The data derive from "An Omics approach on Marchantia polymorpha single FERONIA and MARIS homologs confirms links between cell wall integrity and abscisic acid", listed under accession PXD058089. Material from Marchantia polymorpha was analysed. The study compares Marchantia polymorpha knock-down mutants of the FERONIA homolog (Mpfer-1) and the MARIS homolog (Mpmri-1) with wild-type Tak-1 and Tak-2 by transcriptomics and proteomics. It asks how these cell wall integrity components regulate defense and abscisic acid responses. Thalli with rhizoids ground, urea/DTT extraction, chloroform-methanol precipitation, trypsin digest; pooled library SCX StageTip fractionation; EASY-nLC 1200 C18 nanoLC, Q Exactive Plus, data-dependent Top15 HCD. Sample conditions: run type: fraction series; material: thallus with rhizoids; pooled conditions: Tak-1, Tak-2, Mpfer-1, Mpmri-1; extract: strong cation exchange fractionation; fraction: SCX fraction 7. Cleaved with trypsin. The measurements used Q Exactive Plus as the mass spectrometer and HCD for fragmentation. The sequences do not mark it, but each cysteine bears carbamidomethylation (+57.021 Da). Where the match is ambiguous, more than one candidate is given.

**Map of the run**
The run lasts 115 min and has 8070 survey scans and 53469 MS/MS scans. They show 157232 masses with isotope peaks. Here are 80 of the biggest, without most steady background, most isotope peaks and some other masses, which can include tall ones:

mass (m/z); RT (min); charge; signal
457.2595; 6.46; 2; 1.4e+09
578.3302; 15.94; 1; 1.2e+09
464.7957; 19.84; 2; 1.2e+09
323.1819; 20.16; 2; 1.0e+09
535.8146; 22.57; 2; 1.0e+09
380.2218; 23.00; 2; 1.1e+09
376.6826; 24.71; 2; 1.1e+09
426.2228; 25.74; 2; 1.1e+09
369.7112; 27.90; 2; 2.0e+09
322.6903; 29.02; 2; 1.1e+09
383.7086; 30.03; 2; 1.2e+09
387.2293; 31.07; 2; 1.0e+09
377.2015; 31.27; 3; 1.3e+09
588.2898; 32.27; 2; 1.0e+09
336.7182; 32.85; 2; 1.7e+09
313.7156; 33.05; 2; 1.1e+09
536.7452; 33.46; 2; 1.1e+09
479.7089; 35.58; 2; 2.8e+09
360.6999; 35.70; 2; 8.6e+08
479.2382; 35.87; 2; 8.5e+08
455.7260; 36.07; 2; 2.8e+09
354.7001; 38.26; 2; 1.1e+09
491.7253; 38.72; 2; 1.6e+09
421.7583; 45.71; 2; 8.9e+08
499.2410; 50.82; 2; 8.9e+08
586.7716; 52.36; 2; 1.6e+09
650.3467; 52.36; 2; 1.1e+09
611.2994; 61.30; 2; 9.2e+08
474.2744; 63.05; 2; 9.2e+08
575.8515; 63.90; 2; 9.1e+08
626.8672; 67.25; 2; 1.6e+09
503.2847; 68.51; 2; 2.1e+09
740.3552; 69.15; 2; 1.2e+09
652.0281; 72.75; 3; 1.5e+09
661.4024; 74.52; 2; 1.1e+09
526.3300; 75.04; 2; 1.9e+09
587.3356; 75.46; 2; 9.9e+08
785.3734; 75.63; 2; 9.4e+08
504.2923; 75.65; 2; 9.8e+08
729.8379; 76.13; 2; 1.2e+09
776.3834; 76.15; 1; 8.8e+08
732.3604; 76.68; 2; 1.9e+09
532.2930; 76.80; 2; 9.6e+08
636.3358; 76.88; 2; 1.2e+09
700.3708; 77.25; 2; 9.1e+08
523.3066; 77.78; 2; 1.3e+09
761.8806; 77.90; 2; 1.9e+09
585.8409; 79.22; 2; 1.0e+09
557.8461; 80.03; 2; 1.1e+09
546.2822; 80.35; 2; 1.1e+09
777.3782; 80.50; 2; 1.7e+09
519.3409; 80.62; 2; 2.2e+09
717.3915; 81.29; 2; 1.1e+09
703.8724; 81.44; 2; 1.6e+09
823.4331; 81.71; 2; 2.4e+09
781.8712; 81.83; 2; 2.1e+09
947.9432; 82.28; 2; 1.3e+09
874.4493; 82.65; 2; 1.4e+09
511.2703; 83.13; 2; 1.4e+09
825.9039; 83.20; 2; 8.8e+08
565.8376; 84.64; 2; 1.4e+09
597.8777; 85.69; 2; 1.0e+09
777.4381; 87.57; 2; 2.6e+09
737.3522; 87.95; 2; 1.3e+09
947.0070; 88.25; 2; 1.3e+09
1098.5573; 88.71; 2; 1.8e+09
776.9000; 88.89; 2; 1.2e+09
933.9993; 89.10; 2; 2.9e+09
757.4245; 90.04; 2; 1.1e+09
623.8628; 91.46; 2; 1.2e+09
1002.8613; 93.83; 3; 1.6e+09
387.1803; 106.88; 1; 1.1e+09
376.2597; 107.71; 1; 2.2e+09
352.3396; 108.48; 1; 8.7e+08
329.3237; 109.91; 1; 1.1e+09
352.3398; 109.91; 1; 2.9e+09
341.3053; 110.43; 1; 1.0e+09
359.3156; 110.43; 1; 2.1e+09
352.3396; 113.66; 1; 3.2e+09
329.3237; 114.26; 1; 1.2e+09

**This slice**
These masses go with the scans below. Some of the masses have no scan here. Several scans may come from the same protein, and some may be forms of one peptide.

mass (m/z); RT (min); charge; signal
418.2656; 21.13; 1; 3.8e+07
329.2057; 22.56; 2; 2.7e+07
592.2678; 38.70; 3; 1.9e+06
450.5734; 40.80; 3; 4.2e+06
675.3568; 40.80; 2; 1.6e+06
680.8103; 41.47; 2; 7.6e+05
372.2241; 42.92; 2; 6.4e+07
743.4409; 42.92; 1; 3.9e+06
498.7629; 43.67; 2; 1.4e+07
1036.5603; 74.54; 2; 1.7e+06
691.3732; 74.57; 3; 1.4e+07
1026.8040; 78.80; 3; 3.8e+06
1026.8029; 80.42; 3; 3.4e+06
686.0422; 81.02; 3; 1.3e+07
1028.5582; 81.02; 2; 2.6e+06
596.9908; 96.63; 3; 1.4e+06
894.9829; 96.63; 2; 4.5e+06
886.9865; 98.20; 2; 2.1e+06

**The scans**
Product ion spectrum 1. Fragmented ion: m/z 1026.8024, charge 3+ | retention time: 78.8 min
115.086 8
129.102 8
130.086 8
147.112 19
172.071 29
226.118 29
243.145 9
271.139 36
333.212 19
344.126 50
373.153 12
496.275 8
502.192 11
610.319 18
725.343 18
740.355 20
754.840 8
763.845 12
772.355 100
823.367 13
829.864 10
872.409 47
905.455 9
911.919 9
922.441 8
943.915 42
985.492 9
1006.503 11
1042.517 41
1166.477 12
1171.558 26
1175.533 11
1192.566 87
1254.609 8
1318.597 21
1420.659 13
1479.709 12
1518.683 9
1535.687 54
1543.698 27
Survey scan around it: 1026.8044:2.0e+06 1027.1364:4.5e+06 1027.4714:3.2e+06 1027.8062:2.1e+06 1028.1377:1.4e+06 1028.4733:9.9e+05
Matched peaks: {"y(1)-H2O": 129.102, "y(1)-NH3": 130.086, "y(1)": 147.112, "b(2)": 172.071, "internal PQ": 226.118, "a(3)": 243.145, "b(3)": 271.139, "y(3)": 333.212, "internal PMD": 344.126, "internal PQM(+15.99)": 373.153, "y(4)": 496.275, "internal PQM(+15.99)E": 502.192, "y(5)": 610.319, "y(6)": 725.343, "y(13)-CH4SO(2+)": 740.355, "y(13)-NH3(2+)": 763.845, "y(13)(2+)": 772.355, "y(14)(2+)": 829.864, "y(7)": 872.409, "b(9)": 905.455, "y(16)-CH4SO(2+)": 911.919, "y(16)(2+)": 943.915, "y(8)": 985.492, "b(10)": 1006.503, "y(9)": 1042.517, "y(10)": 1171.558, "b(12)-NH3": 1175.533, "b(12)": 1192.566, "y(11)": 1318.597, "b(14)": 1420.659, "y(13)-CH4SO": 1479.709, "b(15)": 1535.687, "y(13)": 1543.698}
Assignment: GNVVGLNHNTGEPMDPQM(+15.99)EGIFDNYSVK - 0.99
Source protein: T-complex protein 1 subunit zeta (AXG93_777s1070, A0A176VNV5)

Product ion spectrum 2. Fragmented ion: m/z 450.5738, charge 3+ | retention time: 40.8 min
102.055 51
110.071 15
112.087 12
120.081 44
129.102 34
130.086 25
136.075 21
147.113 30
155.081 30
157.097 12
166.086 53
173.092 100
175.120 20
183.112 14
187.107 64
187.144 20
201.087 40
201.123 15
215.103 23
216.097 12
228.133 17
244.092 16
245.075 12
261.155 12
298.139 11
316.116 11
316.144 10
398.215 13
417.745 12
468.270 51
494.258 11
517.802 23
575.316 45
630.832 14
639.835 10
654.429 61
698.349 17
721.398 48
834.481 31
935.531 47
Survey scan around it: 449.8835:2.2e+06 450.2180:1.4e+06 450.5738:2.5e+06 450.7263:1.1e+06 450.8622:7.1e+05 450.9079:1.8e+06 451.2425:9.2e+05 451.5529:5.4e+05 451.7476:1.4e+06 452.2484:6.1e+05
Matched peaks: {"immonium E": 102.055, "immonium R-NH3": 112.087, "y(1)-H2O": 129.102, "y(1)-NH3": 130.086, "immonium Y": 136.075, "y(1)": 147.113, "a(2)": 173.092, "internal VT-H2O": 183.112, "internal DV-CO": 187.107, "b(2)": 201.087, "internal VT": 201.123, "internal DV": 215.103, "internal ED": 245.075, "b(3)": 316.116, "y(7)(2+)": 417.745, "y(8)(2+)": 468.270, "y(4)": 494.258, "y(9)(2+)": 517.802, "y(10)(2+)": 575.316, "y(11)-H2O(2+)": 630.832, "y(11)(2+)": 639.835, "y(6)": 721.398, "y(7)": 834.481, "y(8)": 935.531}
Assignment: AEDVTIARPSYK - 0.99
Source protein: Endoglucanase (AXG93_4751s1130, A0A176VE45)

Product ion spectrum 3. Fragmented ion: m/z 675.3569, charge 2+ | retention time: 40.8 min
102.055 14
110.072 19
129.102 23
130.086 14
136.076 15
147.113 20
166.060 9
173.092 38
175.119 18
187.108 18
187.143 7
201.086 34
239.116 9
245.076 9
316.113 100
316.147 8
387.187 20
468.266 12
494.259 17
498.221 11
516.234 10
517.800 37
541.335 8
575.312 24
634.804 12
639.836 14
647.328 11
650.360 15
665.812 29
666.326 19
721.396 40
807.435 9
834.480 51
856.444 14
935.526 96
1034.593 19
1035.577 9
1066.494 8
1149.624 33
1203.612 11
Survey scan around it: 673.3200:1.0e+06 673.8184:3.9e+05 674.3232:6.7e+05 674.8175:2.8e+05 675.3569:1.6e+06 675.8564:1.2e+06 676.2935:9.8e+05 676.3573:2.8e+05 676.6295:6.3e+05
Same neutral mass as scan 2, in a different charge state and at about the same time. Recurring here: that scan's y(4), y(6), y(7), y(8), y(8)(2+), y(9)(2+), y(10)(2+) and y(11)(2+).
Matched peaks: {"immonium E": 102.055, "y(1)-H2O": 129.102, "y(1)-NH3": 130.086, "immonium Y": 136.076, "y(1)": 147.113, "a(2)": 173.092, "b(2)": 201.086, "internal ED": 245.076, "b(3)": 316.113, "internal DVT": 316.147, "y(8)(2+)": 468.266, "y(4)": 494.259, "b(5)-H2O": 498.221, "b(5)": 516.234, "y(9)(2+)": 517.800, "y(10)(2+)": 575.312, "y(11)(2+)": 639.836, "y(5)": 650.360, "y(6)": 721.396, "y(7)": 834.480, "b(8)": 856.444, "y(8)": 935.526, "y(9)": 1034.593, "y(10)": 1149.624}
Assignment: AEDVTIARPSYK - 0.99
Source protein: Endoglucanase (AXG93_4751s1130, A0A176VE45)

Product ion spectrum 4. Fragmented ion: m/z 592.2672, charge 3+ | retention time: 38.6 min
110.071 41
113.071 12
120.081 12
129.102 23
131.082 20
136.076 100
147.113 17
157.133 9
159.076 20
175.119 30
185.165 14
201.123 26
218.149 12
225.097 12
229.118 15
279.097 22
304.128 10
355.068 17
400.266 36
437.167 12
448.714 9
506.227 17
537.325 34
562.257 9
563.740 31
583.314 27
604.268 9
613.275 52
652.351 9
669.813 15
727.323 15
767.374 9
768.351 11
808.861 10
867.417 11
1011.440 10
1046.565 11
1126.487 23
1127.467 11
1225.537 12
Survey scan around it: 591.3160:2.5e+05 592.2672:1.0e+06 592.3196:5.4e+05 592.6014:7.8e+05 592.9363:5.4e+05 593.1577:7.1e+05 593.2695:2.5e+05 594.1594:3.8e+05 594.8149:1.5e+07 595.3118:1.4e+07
Matched peaks: {"immonium H": 110.071, "a(2)": 131.082, "immonium Y": 136.076, "b(2)": 159.076, "y(1)": 175.119, "internal DI-CO": 201.123, "internal DI": 229.118, "internal YD": 279.097, "b(3)-H2O": 304.128, "y(3)": 400.266, "b(4)": 437.167, "y(7)(2+)": 448.714, "y(8)(2+)": 506.227, "y(4)": 537.325, "y(9)(2+)": 563.740, "y(10)-H2O(2+)": 604.268, "y(10)(2+)": 613.275, "y(5)": 652.351, "y(11)(2+)": 669.813, "y(12)(2+)": 727.323, "y(6)": 767.374, "y(13)(2+)": 808.861, "y(8)": 1011.440, "y(10)": 1225.537}
Assignment: GTYDIVDDEDDHPKR - 0.99
Source protein: Endoglucanase (AXG93_4751s1130, A0A176VE45)

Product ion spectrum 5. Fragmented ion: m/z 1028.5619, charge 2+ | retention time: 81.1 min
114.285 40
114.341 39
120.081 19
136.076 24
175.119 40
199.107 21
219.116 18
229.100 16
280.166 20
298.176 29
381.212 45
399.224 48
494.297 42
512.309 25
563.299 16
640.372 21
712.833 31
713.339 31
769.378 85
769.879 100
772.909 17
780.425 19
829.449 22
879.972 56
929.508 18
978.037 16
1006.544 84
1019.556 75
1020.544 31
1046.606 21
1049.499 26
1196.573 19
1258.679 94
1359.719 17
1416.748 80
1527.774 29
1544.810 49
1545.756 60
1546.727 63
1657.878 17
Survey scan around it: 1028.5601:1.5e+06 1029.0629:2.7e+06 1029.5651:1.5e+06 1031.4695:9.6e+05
Matched peaks: {"y(1)": 175.119, "b(2)": 199.107, "b(3)-H2O": 280.166, "b(3)": 298.176, "b(4)-H2O": 381.212, "b(4)": 399.224, "b(5)-H2O": 494.297, "b(5)": 512.309, "y(5)": 563.299, "b(6)": 640.372, "y(14)(2+)": 772.909, "b(8)-H2O": 780.425, "y(15)(2+)": 829.449, "y(16)(2+)": 879.972, "y(17)(2+)": 929.508, "y(18)(2+)": 978.037, "prec-H2O(2+)": 1019.556, "y(9)": 1046.606, "y(11)": 1258.679, "y(12)": 1359.719, "y(13)": 1416.748, "y(14)-NH3": 1527.774, "y(14)": 1544.810, "y(15)": 1657.878}
Assignment: TPVTIQGTPDKEIISMVAR - 0.99
Source protein: T-complex protein 1 subunit zeta (AXG93_777s1070, A0A176VNV5)

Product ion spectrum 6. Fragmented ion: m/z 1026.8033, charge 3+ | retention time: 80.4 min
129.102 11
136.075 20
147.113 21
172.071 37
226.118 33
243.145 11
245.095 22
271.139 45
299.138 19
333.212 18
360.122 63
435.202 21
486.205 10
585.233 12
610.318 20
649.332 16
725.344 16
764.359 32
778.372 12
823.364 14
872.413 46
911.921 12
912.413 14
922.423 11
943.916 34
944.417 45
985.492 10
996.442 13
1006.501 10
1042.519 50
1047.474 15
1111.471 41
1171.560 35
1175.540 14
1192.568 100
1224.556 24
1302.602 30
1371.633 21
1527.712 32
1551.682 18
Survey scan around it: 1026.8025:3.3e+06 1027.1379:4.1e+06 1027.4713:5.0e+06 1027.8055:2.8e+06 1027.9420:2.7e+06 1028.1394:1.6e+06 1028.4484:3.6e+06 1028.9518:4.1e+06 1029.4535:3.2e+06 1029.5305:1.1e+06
Same precursor as scan 1, but 2 min later. A modification may sit on another residue here, which would move the fragments between the two sites. The peaks in common include scan 1's y(3), y(5), y(6), y(7), y(8), y(9), y(10) and y(16)(2+).
Matched peaks: {"y(1)-H2O": 129.102, "immonium Y": 136.075, "y(1)": 147.113, "b(2)": 172.071, "internal PQ": 226.118, "a(3)": 243.145, "internal PM(+15.99)": 245.095, "b(3)": 271.139, "y(3)": 333.212, "internal PM(+15.99)D": 360.122, "internal PM(+15.99)DPQ": 585.233, "y(5)": 610.318, "y(6)": 725.344, "y(13)(2+)": 764.359, "y(7)": 872.413, "y(16)-CH4SO(2+)": 911.921, "y(16)(2+)": 943.916, "y(16)(2+) M+1": 944.417, "y(8)": 985.492, "b(10)": 1006.501, "y(9)": 1042.519, "y(10)": 1171.560, "b(12)-NH3": 1175.540, "b(12)": 1192.568, "y(11)": 1302.602, "y(13)": 1527.712, "b(15)": 1551.682}
Assignment: GNVVGLNHNTGEPM(+15.99)DPQMEGIFDNYSVK - 0.99
Source protein: T-complex protein 1 subunit zeta (AXG93_777s1070, A0A176VNV5)

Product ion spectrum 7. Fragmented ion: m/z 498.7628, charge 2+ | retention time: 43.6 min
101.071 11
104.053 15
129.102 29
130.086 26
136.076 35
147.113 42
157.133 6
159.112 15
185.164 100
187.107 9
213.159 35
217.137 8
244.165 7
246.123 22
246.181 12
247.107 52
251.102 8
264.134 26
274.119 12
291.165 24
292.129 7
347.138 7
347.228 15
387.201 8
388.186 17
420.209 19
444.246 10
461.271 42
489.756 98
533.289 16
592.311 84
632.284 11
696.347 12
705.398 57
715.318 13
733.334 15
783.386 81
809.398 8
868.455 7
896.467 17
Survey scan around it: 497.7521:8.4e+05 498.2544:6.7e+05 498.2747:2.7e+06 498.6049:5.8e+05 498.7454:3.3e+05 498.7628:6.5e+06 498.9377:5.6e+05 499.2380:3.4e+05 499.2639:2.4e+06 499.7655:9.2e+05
Matched peaks: {"a(1)": 101.071, "immonium M": 104.053, "y(1)-H2O": 129.102, "y(1)-NH3": 130.086, "immonium Y": 136.076, "y(1)": 147.113, "y(2)": 246.181, "a(2)": 264.134, "b(2)-H2O": 274.119, "b(2)": 292.129, "internal MNT": 347.138, "y(3)": 347.228, "b(3)-H2O": 387.201, "b(3)-NH3": 388.186, "y(4)-NH3": 444.246, "y(4)": 461.271, "prec-H2O(2+)": 489.756, "y(5)": 592.311, "b(5)-H2O": 632.284, "y(6)": 705.398, "b(6)-H2O": 733.334, "y(7)": 868.455}
Assignment: QYLMNTVK - 0.99
Source protein: T-complex protein 1 subunit zeta (AXG93_777s1070, A0A176VNV5)
Probable co-eluting peptide: VLSYIESGK, charge 2, m/z 498.27; its peaks: b(2) 213.159, y(3) 291.165, y(4) 420.209, y(5) 533.289, y(7) 783.386, y(8) 896.467

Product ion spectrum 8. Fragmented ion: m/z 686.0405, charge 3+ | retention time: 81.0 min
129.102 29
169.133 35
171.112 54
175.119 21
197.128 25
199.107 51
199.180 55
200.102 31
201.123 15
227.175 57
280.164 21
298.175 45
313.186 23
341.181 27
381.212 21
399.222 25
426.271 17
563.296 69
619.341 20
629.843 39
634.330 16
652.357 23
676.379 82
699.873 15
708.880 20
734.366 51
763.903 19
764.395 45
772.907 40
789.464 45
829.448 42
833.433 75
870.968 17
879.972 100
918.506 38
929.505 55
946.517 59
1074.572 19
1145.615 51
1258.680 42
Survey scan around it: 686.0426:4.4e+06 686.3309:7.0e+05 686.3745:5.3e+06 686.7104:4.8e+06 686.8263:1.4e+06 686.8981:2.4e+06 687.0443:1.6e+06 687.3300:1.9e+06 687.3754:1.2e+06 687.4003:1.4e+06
The same neutral mass as scan 5, in a different charge state and at about the same time. The peaks in common include scan 5's b(4), y(1), y(5), y(11), y(14)(2+), y(15)(2+), y(16)(2+) and y(17)(2+).
Matched peaks: {"internal PV-CO": 169.133, "a(2)": 171.112, "y(1)": 175.119, "internal PV": 197.128, "b(2)": 199.107, "internal VT": 201.123, "b(3)-H2O": 280.164, "b(3)": 298.175, "internal PDK": 341.181, "b(4)-H2O": 381.212, "b(4)": 399.222, "y(5)": 563.296, "y(11)(2+)": 629.843, "b(12)(2+)": 634.330, "y(18)(3+)": 652.357, "y(6)": 676.379, "y(13)-H2O(2+)": 699.873, "y(13)(2+)": 708.880, "y(14)-H2O(2+)": 763.903, "y(14)-NH3(2+)": 764.395, "y(14)(2+)": 772.907, "y(7)": 789.464, "y(15)(2+)": 829.448, "y(16)-H2O(2+)": 870.968, "y(16)(2+)": 879.972, "y(8)": 918.506, "y(17)(2+)": 929.505, "y(11)": 1258.680}
Assignment: TPVTIQGTPDKEIISMVAR - 0.99
Source protein: T-complex protein 1 subunit zeta (AXG93_777s1070, A0A176VNV5)
Probable co-eluting peptide: LLAQLVDTEITR, charge 2, m/z 686.40; its peaks: b(2) 227.175, b(4) 426.271, y(5) 619.341, y(6) 734.366, y(7) 833.433, y(8) 946.517, y(9) 1074.572, y(10) 1145.615

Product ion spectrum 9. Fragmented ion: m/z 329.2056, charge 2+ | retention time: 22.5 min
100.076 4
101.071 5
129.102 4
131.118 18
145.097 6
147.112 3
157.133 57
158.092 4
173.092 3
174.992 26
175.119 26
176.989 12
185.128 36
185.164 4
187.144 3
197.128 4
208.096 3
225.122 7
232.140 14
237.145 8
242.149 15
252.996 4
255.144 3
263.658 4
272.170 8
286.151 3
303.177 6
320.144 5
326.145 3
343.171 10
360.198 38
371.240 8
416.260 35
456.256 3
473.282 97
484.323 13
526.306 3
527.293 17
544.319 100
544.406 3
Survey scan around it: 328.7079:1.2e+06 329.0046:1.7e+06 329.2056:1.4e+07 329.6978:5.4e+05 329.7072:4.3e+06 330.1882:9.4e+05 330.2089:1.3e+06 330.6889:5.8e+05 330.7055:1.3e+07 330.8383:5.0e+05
Matched peaks: {"a(2)": 157.133, "y(1)-NH3": 158.092, "y(1)": 175.119, "b(2)": 185.128, "y(2)": 232.140, "y(5)(2+)": 237.145, "b(3)": 242.149, "y(3)-NH3": 286.151, "y(3)": 303.177, "y(4)": 416.260, "y(5)-NH3": 456.256, "y(5)": 473.282, "y(6)-NH3": 527.293, "y(6)": 544.319}
Assignment: LAGIAGR - 0.98
Source protein: DDE Tnp4 domain-containing protein (AXG93_4003s1180, A0A176W945)

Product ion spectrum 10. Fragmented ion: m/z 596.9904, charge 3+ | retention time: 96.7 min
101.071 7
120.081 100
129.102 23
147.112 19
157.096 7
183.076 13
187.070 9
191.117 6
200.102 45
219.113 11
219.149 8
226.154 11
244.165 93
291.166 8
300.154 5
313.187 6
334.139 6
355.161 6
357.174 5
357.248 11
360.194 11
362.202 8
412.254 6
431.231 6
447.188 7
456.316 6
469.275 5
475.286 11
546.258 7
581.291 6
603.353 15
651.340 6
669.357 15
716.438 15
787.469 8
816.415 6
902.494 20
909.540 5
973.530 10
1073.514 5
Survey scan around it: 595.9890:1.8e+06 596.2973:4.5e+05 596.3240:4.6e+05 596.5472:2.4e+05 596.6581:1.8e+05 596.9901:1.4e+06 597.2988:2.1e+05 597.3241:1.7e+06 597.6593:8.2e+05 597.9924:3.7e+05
Matched peaks: {"immonium Q": 101.071, "immonium F": 120.081, "y(1)-H2O": 129.102, "y(1)": 147.112, "internal GV": 157.096, "b(2)-NH3": 183.076, "internal AD": 187.070, "internal AF-CO": 191.117, "b(2)": 200.102, "internal AF": 219.113, "y(2)-H2O": 226.154, "y(2)": 244.165, "internal VEA": 300.154, "b(3)": 313.187, "internal FAD": 334.139, "internal GVEA": 357.174, "y(3)": 357.248, "internal LM(+15.99)V": 360.194, "internal ALM(+15.99)V": 431.231, "internal DALM(+15.99)": 447.188, "y(4)": 456.316, "b(5)": 469.275, "b(6)-NH3": 581.291, "y(5)": 603.353, "b(7)-H2O": 651.340, "b(7)": 669.357, "y(6)": 716.438, "y(7)": 787.469, "b(8)": 816.415, "y(8)": 902.494, "y(9)-CH4SO": 909.540, "y(9)": 973.530, "b(11)": 1073.514}
Assignment: AQLGVEAFADALM(+15.99)VIPK - 0.99
Source protein: T-complex protein 1 subunit zeta (AXG93_777s1070, A0A176VNV5)

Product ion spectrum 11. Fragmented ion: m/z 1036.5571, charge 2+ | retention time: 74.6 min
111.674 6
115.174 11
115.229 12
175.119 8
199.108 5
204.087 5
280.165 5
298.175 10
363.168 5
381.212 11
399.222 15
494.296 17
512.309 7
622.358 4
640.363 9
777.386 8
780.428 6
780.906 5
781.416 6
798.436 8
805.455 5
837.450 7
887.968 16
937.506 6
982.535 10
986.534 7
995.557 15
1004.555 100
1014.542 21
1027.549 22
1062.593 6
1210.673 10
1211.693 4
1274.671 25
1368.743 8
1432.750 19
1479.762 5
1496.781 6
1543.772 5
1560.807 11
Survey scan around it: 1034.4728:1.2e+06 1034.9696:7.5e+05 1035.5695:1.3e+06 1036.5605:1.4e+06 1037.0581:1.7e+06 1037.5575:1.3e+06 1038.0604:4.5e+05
Relative to scan 5, the neutral mass is about 15.99 Da heavier. Recurring here: scan 5's b(2), b(3), b(4), b(5), b(6) and y(1). Moved by the same mass, divided by the ion's charge: scan 5's y(9) to 1062.593, y(11) to 1274.671, y(13) to 1432.750, y(14) to 1560.807, y(14)(2+) to 780.906.
Matched peaks: {"y(1)": 175.119, "b(2)": 199.108, "b(3)-H2O": 280.165, "b(3)": 298.175, "b(4)-H2O": 381.212, "b(4)": 399.222, "b(5)-H2O": 494.296, "b(5)": 512.309, "b(6)-H2O": 622.358, "b(6)": 640.363, "b(8)-H2O": 780.428, "y(14)(2+)": 780.906, "b(8)-NH3": 781.416, "b(8)": 798.436, "y(7)": 805.455, "y(15)(2+)": 837.450, "y(16)(2+)": 887.968, "y(17)(2+)": 937.506, "prec-CH4SO(2+)": 1004.555, "prec-H2O(2+)": 1027.549, "y(9)": 1062.593, "y(11)-CH4SO": 1210.673, "y(11)": 1274.671, "y(13)-CH4SO": 1368.743, "y(13)": 1432.750, "y(14)-NH3": 1543.772, "y(14)": 1560.807}
Assignment: TPVTIQGTPDKEIISM(+15.99)VAR - 0.99
Source protein: T-complex protein 1 subunit zeta (AXG93_777s1070, A0A176VNV5)

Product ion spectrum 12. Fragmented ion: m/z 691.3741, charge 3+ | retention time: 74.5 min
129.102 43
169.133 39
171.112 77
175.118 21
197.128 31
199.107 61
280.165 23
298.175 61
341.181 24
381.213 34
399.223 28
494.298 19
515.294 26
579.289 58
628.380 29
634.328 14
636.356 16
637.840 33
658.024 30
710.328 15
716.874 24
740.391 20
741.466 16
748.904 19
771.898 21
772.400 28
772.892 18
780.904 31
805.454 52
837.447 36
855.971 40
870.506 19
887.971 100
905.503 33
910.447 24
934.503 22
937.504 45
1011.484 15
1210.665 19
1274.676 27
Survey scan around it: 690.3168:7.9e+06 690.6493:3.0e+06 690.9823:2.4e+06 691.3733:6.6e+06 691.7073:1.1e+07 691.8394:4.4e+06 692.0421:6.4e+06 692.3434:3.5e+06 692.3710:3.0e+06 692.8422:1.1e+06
Same neutral mass as scan 11, at another charge and at about the same time. Shared peaks include that scan's b(4), y(1), y(7), y(11), y(14)(2+), y(15)(2+), y(16)(2+) and y(17)(2+).
Matched peaks: {"internal PV-CO": 169.133, "a(2)": 171.112, "y(1)": 175.118, "internal PV": 197.128, "b(2)": 199.107, "b(3)-H2O": 280.165, "b(3)": 298.175, "internal PDK": 341.181, "b(4)-H2O": 381.213, "b(4)": 399.223, "b(5)-H2O": 494.298, "y(5)-CH4SO": 515.294, "y(5)": 579.289, "y(6)-CH4SO": 628.380, "b(12)(2+)": 634.328, "y(11)(2+)": 637.840, "y(13)(2+)": 716.874, "y(14)-CH4SO(2+)": 748.904, "y(14)-H2O(2+)": 771.898, "y(14)-H2O(2+) M+1": 772.400, "y(14)(2+)": 780.904, "y(7)": 805.454, "y(15)(2+)": 837.447, "y(16)-CH4SO(2+)": 855.971, "y(8)-CH4SO": 870.506, "y(16)(2+)": 887.971, "y(17)-CH4SO(2+)": 905.503, "y(8)": 934.503, "y(17)(2+)": 937.504, "y(11)": 1274.676}
Assignment: TPVTIQGTPDKEIISM(+15.99)VAR - 0.99
Source protein: T-complex protein 1 subunit zeta (AXG93_777s1070, A0A176VNV5)

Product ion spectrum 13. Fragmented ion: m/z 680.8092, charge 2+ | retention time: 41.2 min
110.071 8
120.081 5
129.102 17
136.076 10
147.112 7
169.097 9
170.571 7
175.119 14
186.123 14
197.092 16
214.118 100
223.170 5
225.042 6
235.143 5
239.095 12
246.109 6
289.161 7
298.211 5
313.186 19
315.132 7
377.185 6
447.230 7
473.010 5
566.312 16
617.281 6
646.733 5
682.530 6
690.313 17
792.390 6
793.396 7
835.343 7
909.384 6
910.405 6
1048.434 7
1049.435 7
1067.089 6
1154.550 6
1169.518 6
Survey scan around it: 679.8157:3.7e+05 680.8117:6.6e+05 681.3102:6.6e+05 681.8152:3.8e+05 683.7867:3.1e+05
Matched peaks: none made
Assignment: unknown

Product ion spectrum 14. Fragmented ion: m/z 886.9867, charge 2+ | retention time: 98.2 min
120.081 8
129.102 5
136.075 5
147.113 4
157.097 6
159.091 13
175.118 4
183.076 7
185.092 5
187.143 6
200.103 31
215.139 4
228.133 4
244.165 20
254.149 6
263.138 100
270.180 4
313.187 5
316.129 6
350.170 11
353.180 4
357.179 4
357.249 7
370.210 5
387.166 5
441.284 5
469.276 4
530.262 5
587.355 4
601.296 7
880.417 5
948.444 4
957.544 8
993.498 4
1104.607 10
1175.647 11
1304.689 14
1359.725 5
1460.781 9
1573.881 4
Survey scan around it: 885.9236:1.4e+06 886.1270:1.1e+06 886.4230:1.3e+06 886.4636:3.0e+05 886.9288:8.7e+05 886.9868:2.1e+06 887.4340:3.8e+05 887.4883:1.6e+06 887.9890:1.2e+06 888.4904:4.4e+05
Relative to scan 10, this peptide measures about 15.99 Da lighter. The peaks in common include that scan's b(2), b(3), b(5), y(1), y(2) and y(3). Shifted by that mass: scan 10's y(5) to 587.355, y(9) to 957.544.
Matched peaks: {"immonium F": 120.081, "y(1)-H2O": 129.102, "y(1)": 147.113, "internal GV": 157.097, "b(2)-NH3": 183.076, "b(2)": 200.103, "y(2)": 244.165, "internal LGV": 270.180, "b(3)": 313.187, "b(4)-NH3": 353.180, "internal GVEA": 357.179, "y(3)": 357.249, "b(4)": 370.210, "a(5)": 441.284, "b(5)": 469.276, "y(5)": 587.355, "y(9)": 957.544, "y(10)": 1104.607, "y(11)": 1175.647, "y(12)": 1304.689, "y(14)": 1460.781}
Assignment: AQLGVEAFADALMVIPK - 0.99
Source protein: T-complex protein 1 subunit zeta (AXG93_777s1070, A0A176VNV5)

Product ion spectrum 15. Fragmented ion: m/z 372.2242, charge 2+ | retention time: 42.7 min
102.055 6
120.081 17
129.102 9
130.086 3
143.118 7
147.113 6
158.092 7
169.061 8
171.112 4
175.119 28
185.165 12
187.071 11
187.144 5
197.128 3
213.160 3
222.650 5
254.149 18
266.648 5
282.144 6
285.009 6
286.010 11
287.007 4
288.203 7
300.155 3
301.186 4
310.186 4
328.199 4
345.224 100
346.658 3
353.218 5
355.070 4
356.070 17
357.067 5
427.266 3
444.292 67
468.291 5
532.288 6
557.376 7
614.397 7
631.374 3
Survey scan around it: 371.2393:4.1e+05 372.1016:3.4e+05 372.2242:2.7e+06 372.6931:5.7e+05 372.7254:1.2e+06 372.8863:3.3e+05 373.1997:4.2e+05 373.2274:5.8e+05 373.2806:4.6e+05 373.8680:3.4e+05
Matched peaks: {"a(1)": 102.055, "internal GI-CO": 143.118, "y(1)-NH3": 158.092, "b(2)-H2O": 169.061, "internal GI": 171.112, "y(1)": 175.119, "internal IV-CO": 185.165, "b(2)": 187.071, "internal IV": 213.160, "y(4)(2+)": 222.650, "b(3)-H2O": 282.144, "y(2)": 288.203, "b(3)": 300.155, "y(3)-NH3": 328.199, "y(3)": 345.224, "y(4)-NH3": 427.266, "y(4)": 444.292, "y(5)": 557.376, "y(6)": 614.397}
Assignment: EGIVGLR - 0.99
Source protein: T-complex protein 1 subunit zeta (AXG93_777s1070, A0A176VNV5)

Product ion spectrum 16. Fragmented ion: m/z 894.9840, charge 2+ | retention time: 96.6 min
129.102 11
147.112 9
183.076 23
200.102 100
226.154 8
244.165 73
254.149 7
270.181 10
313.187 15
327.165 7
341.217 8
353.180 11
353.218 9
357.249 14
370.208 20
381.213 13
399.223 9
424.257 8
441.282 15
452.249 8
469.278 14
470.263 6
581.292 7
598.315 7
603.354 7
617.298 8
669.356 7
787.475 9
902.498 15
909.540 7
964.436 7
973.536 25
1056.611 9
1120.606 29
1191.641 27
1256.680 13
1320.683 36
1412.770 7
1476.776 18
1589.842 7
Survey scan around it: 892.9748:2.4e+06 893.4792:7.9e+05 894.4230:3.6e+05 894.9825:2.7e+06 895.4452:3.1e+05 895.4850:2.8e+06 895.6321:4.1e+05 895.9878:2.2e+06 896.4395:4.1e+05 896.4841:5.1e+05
Same neutral mass as scan 10, in a different charge state and at about the same time. The peaks in common include that scan's b(7), y(1), y(2), y(3), y(5), y(7), y(8) and y(9).
Matched peaks: {"y(1)-H2O": 129.102, "y(1)": 147.112, "b(2)-NH3": 183.076, "b(2)": 200.102, "y(2)-H2O": 226.154, "y(2)": 244.165, "internal LGV": 270.181, "b(3)": 313.187, "b(4)-NH3": 353.180, "y(3)": 357.249, "b(4)": 370.208, "internal LGVE": 399.223, "a(5)": 441.282, "b(5)-NH3": 452.249, "b(5)": 469.278, "b(6)-NH3": 581.292, "b(6)": 598.315, "y(5)": 603.354, "b(7)": 669.356, "y(7)": 787.475, "y(8)": 902.498, "y(9)-CH4SO": 909.540, "y(9)": 973.536, "y(10)-CH4SO": 1056.611, "y(10)": 1120.606, "y(11)": 1191.641, "y(12)-CH4SO": 1256.680, "y(12)": 1320.683, "y(14)-CH4SO": 1412.770, "y(14)": 1476.776}
Assignment: AQLGVEAFADALM(+15.99)VIPK - 0.99
Source protein: T-complex protein 1 subunit zeta (AXG93_777s1070, A0A176VNV5)

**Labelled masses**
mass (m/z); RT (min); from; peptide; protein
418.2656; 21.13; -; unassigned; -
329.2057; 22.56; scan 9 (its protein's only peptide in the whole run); LAGIAGR; DDE Tnp4 domain-containing protein (A0A176W945) (rests on one peptide)
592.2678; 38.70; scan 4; GTYDIVDDEDDHPKR; Endoglucanase (A0A176VE45)
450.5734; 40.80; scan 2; AEDVTIARPSYK; Endoglucanase (A0A176VE45)
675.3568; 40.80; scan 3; AEDVTIARPSYK; Endoglucanase (A0A176VE45)
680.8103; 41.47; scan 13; unassigned; -
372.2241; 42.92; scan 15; EGIVGLR; T-complex protein 1 subunit zeta (A0A176VNV5)
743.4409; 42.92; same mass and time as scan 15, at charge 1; EGIVGLR; T-complex protein 1 subunit zeta (A0A176VNV5)
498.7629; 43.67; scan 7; QYLMNTVK; T-complex protein 1 subunit zeta (A0A176VNV5)
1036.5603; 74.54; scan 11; TPVTIQGTPDKEIISM(+15.99)VAR; T-complex protein 1 subunit zeta (A0A176VNV5)
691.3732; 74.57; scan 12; TPVTIQGTPDKEIISM(+15.99)VAR; T-complex protein 1 subunit zeta (A0A176VNV5)
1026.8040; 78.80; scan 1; GNVVGLNHNTGEPMDPQM(+15.99)EGIFDNYSVK; T-complex protein 1 subunit zeta (A0A176VNV5)
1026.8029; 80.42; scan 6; GNVVGLNHNTGEPM(+15.99)DPQMEGIFDNYSVK; T-complex protein 1 subunit zeta (A0A176VNV5)
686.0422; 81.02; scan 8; TPVTIQGTPDKEIISMVAR; T-complex protein 1 subunit zeta (A0A176VNV5)
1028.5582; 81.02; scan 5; TPVTIQGTPDKEIISMVAR; T-complex protein 1 subunit zeta (A0A176VNV5)
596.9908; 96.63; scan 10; AQLGVEAFADALM(+15.99)VIPK; T-complex protein 1 subunit zeta (A0A176VNV5)
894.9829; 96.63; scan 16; AQLGVEAFADALM(+15.99)VIPK; T-complex protein 1 subunit zeta (A0A176VNV5)
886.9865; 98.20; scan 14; AQLGVEAFADALMVIPK; T-complex protein 1 subunit zeta (A0A176VNV5)

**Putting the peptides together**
- Scans 1, 5, 6, 7, 8, 10, 11, 12, 14, 15 and 16: 5 peptides of T-complex protein 1 subunit zeta (AXG93_777s1070, A0A176VNV5). These scans cover residues 206-224, 379-385, 491-498, 505-521 and 545-572 of its 603 residues.
- Scans 2, 3 and 4: 2 peptides of Endoglucanase (AXG93_4751s1130, A0A176VE45). These scans cover residues 2-16 and 323-334 of its 680 residues.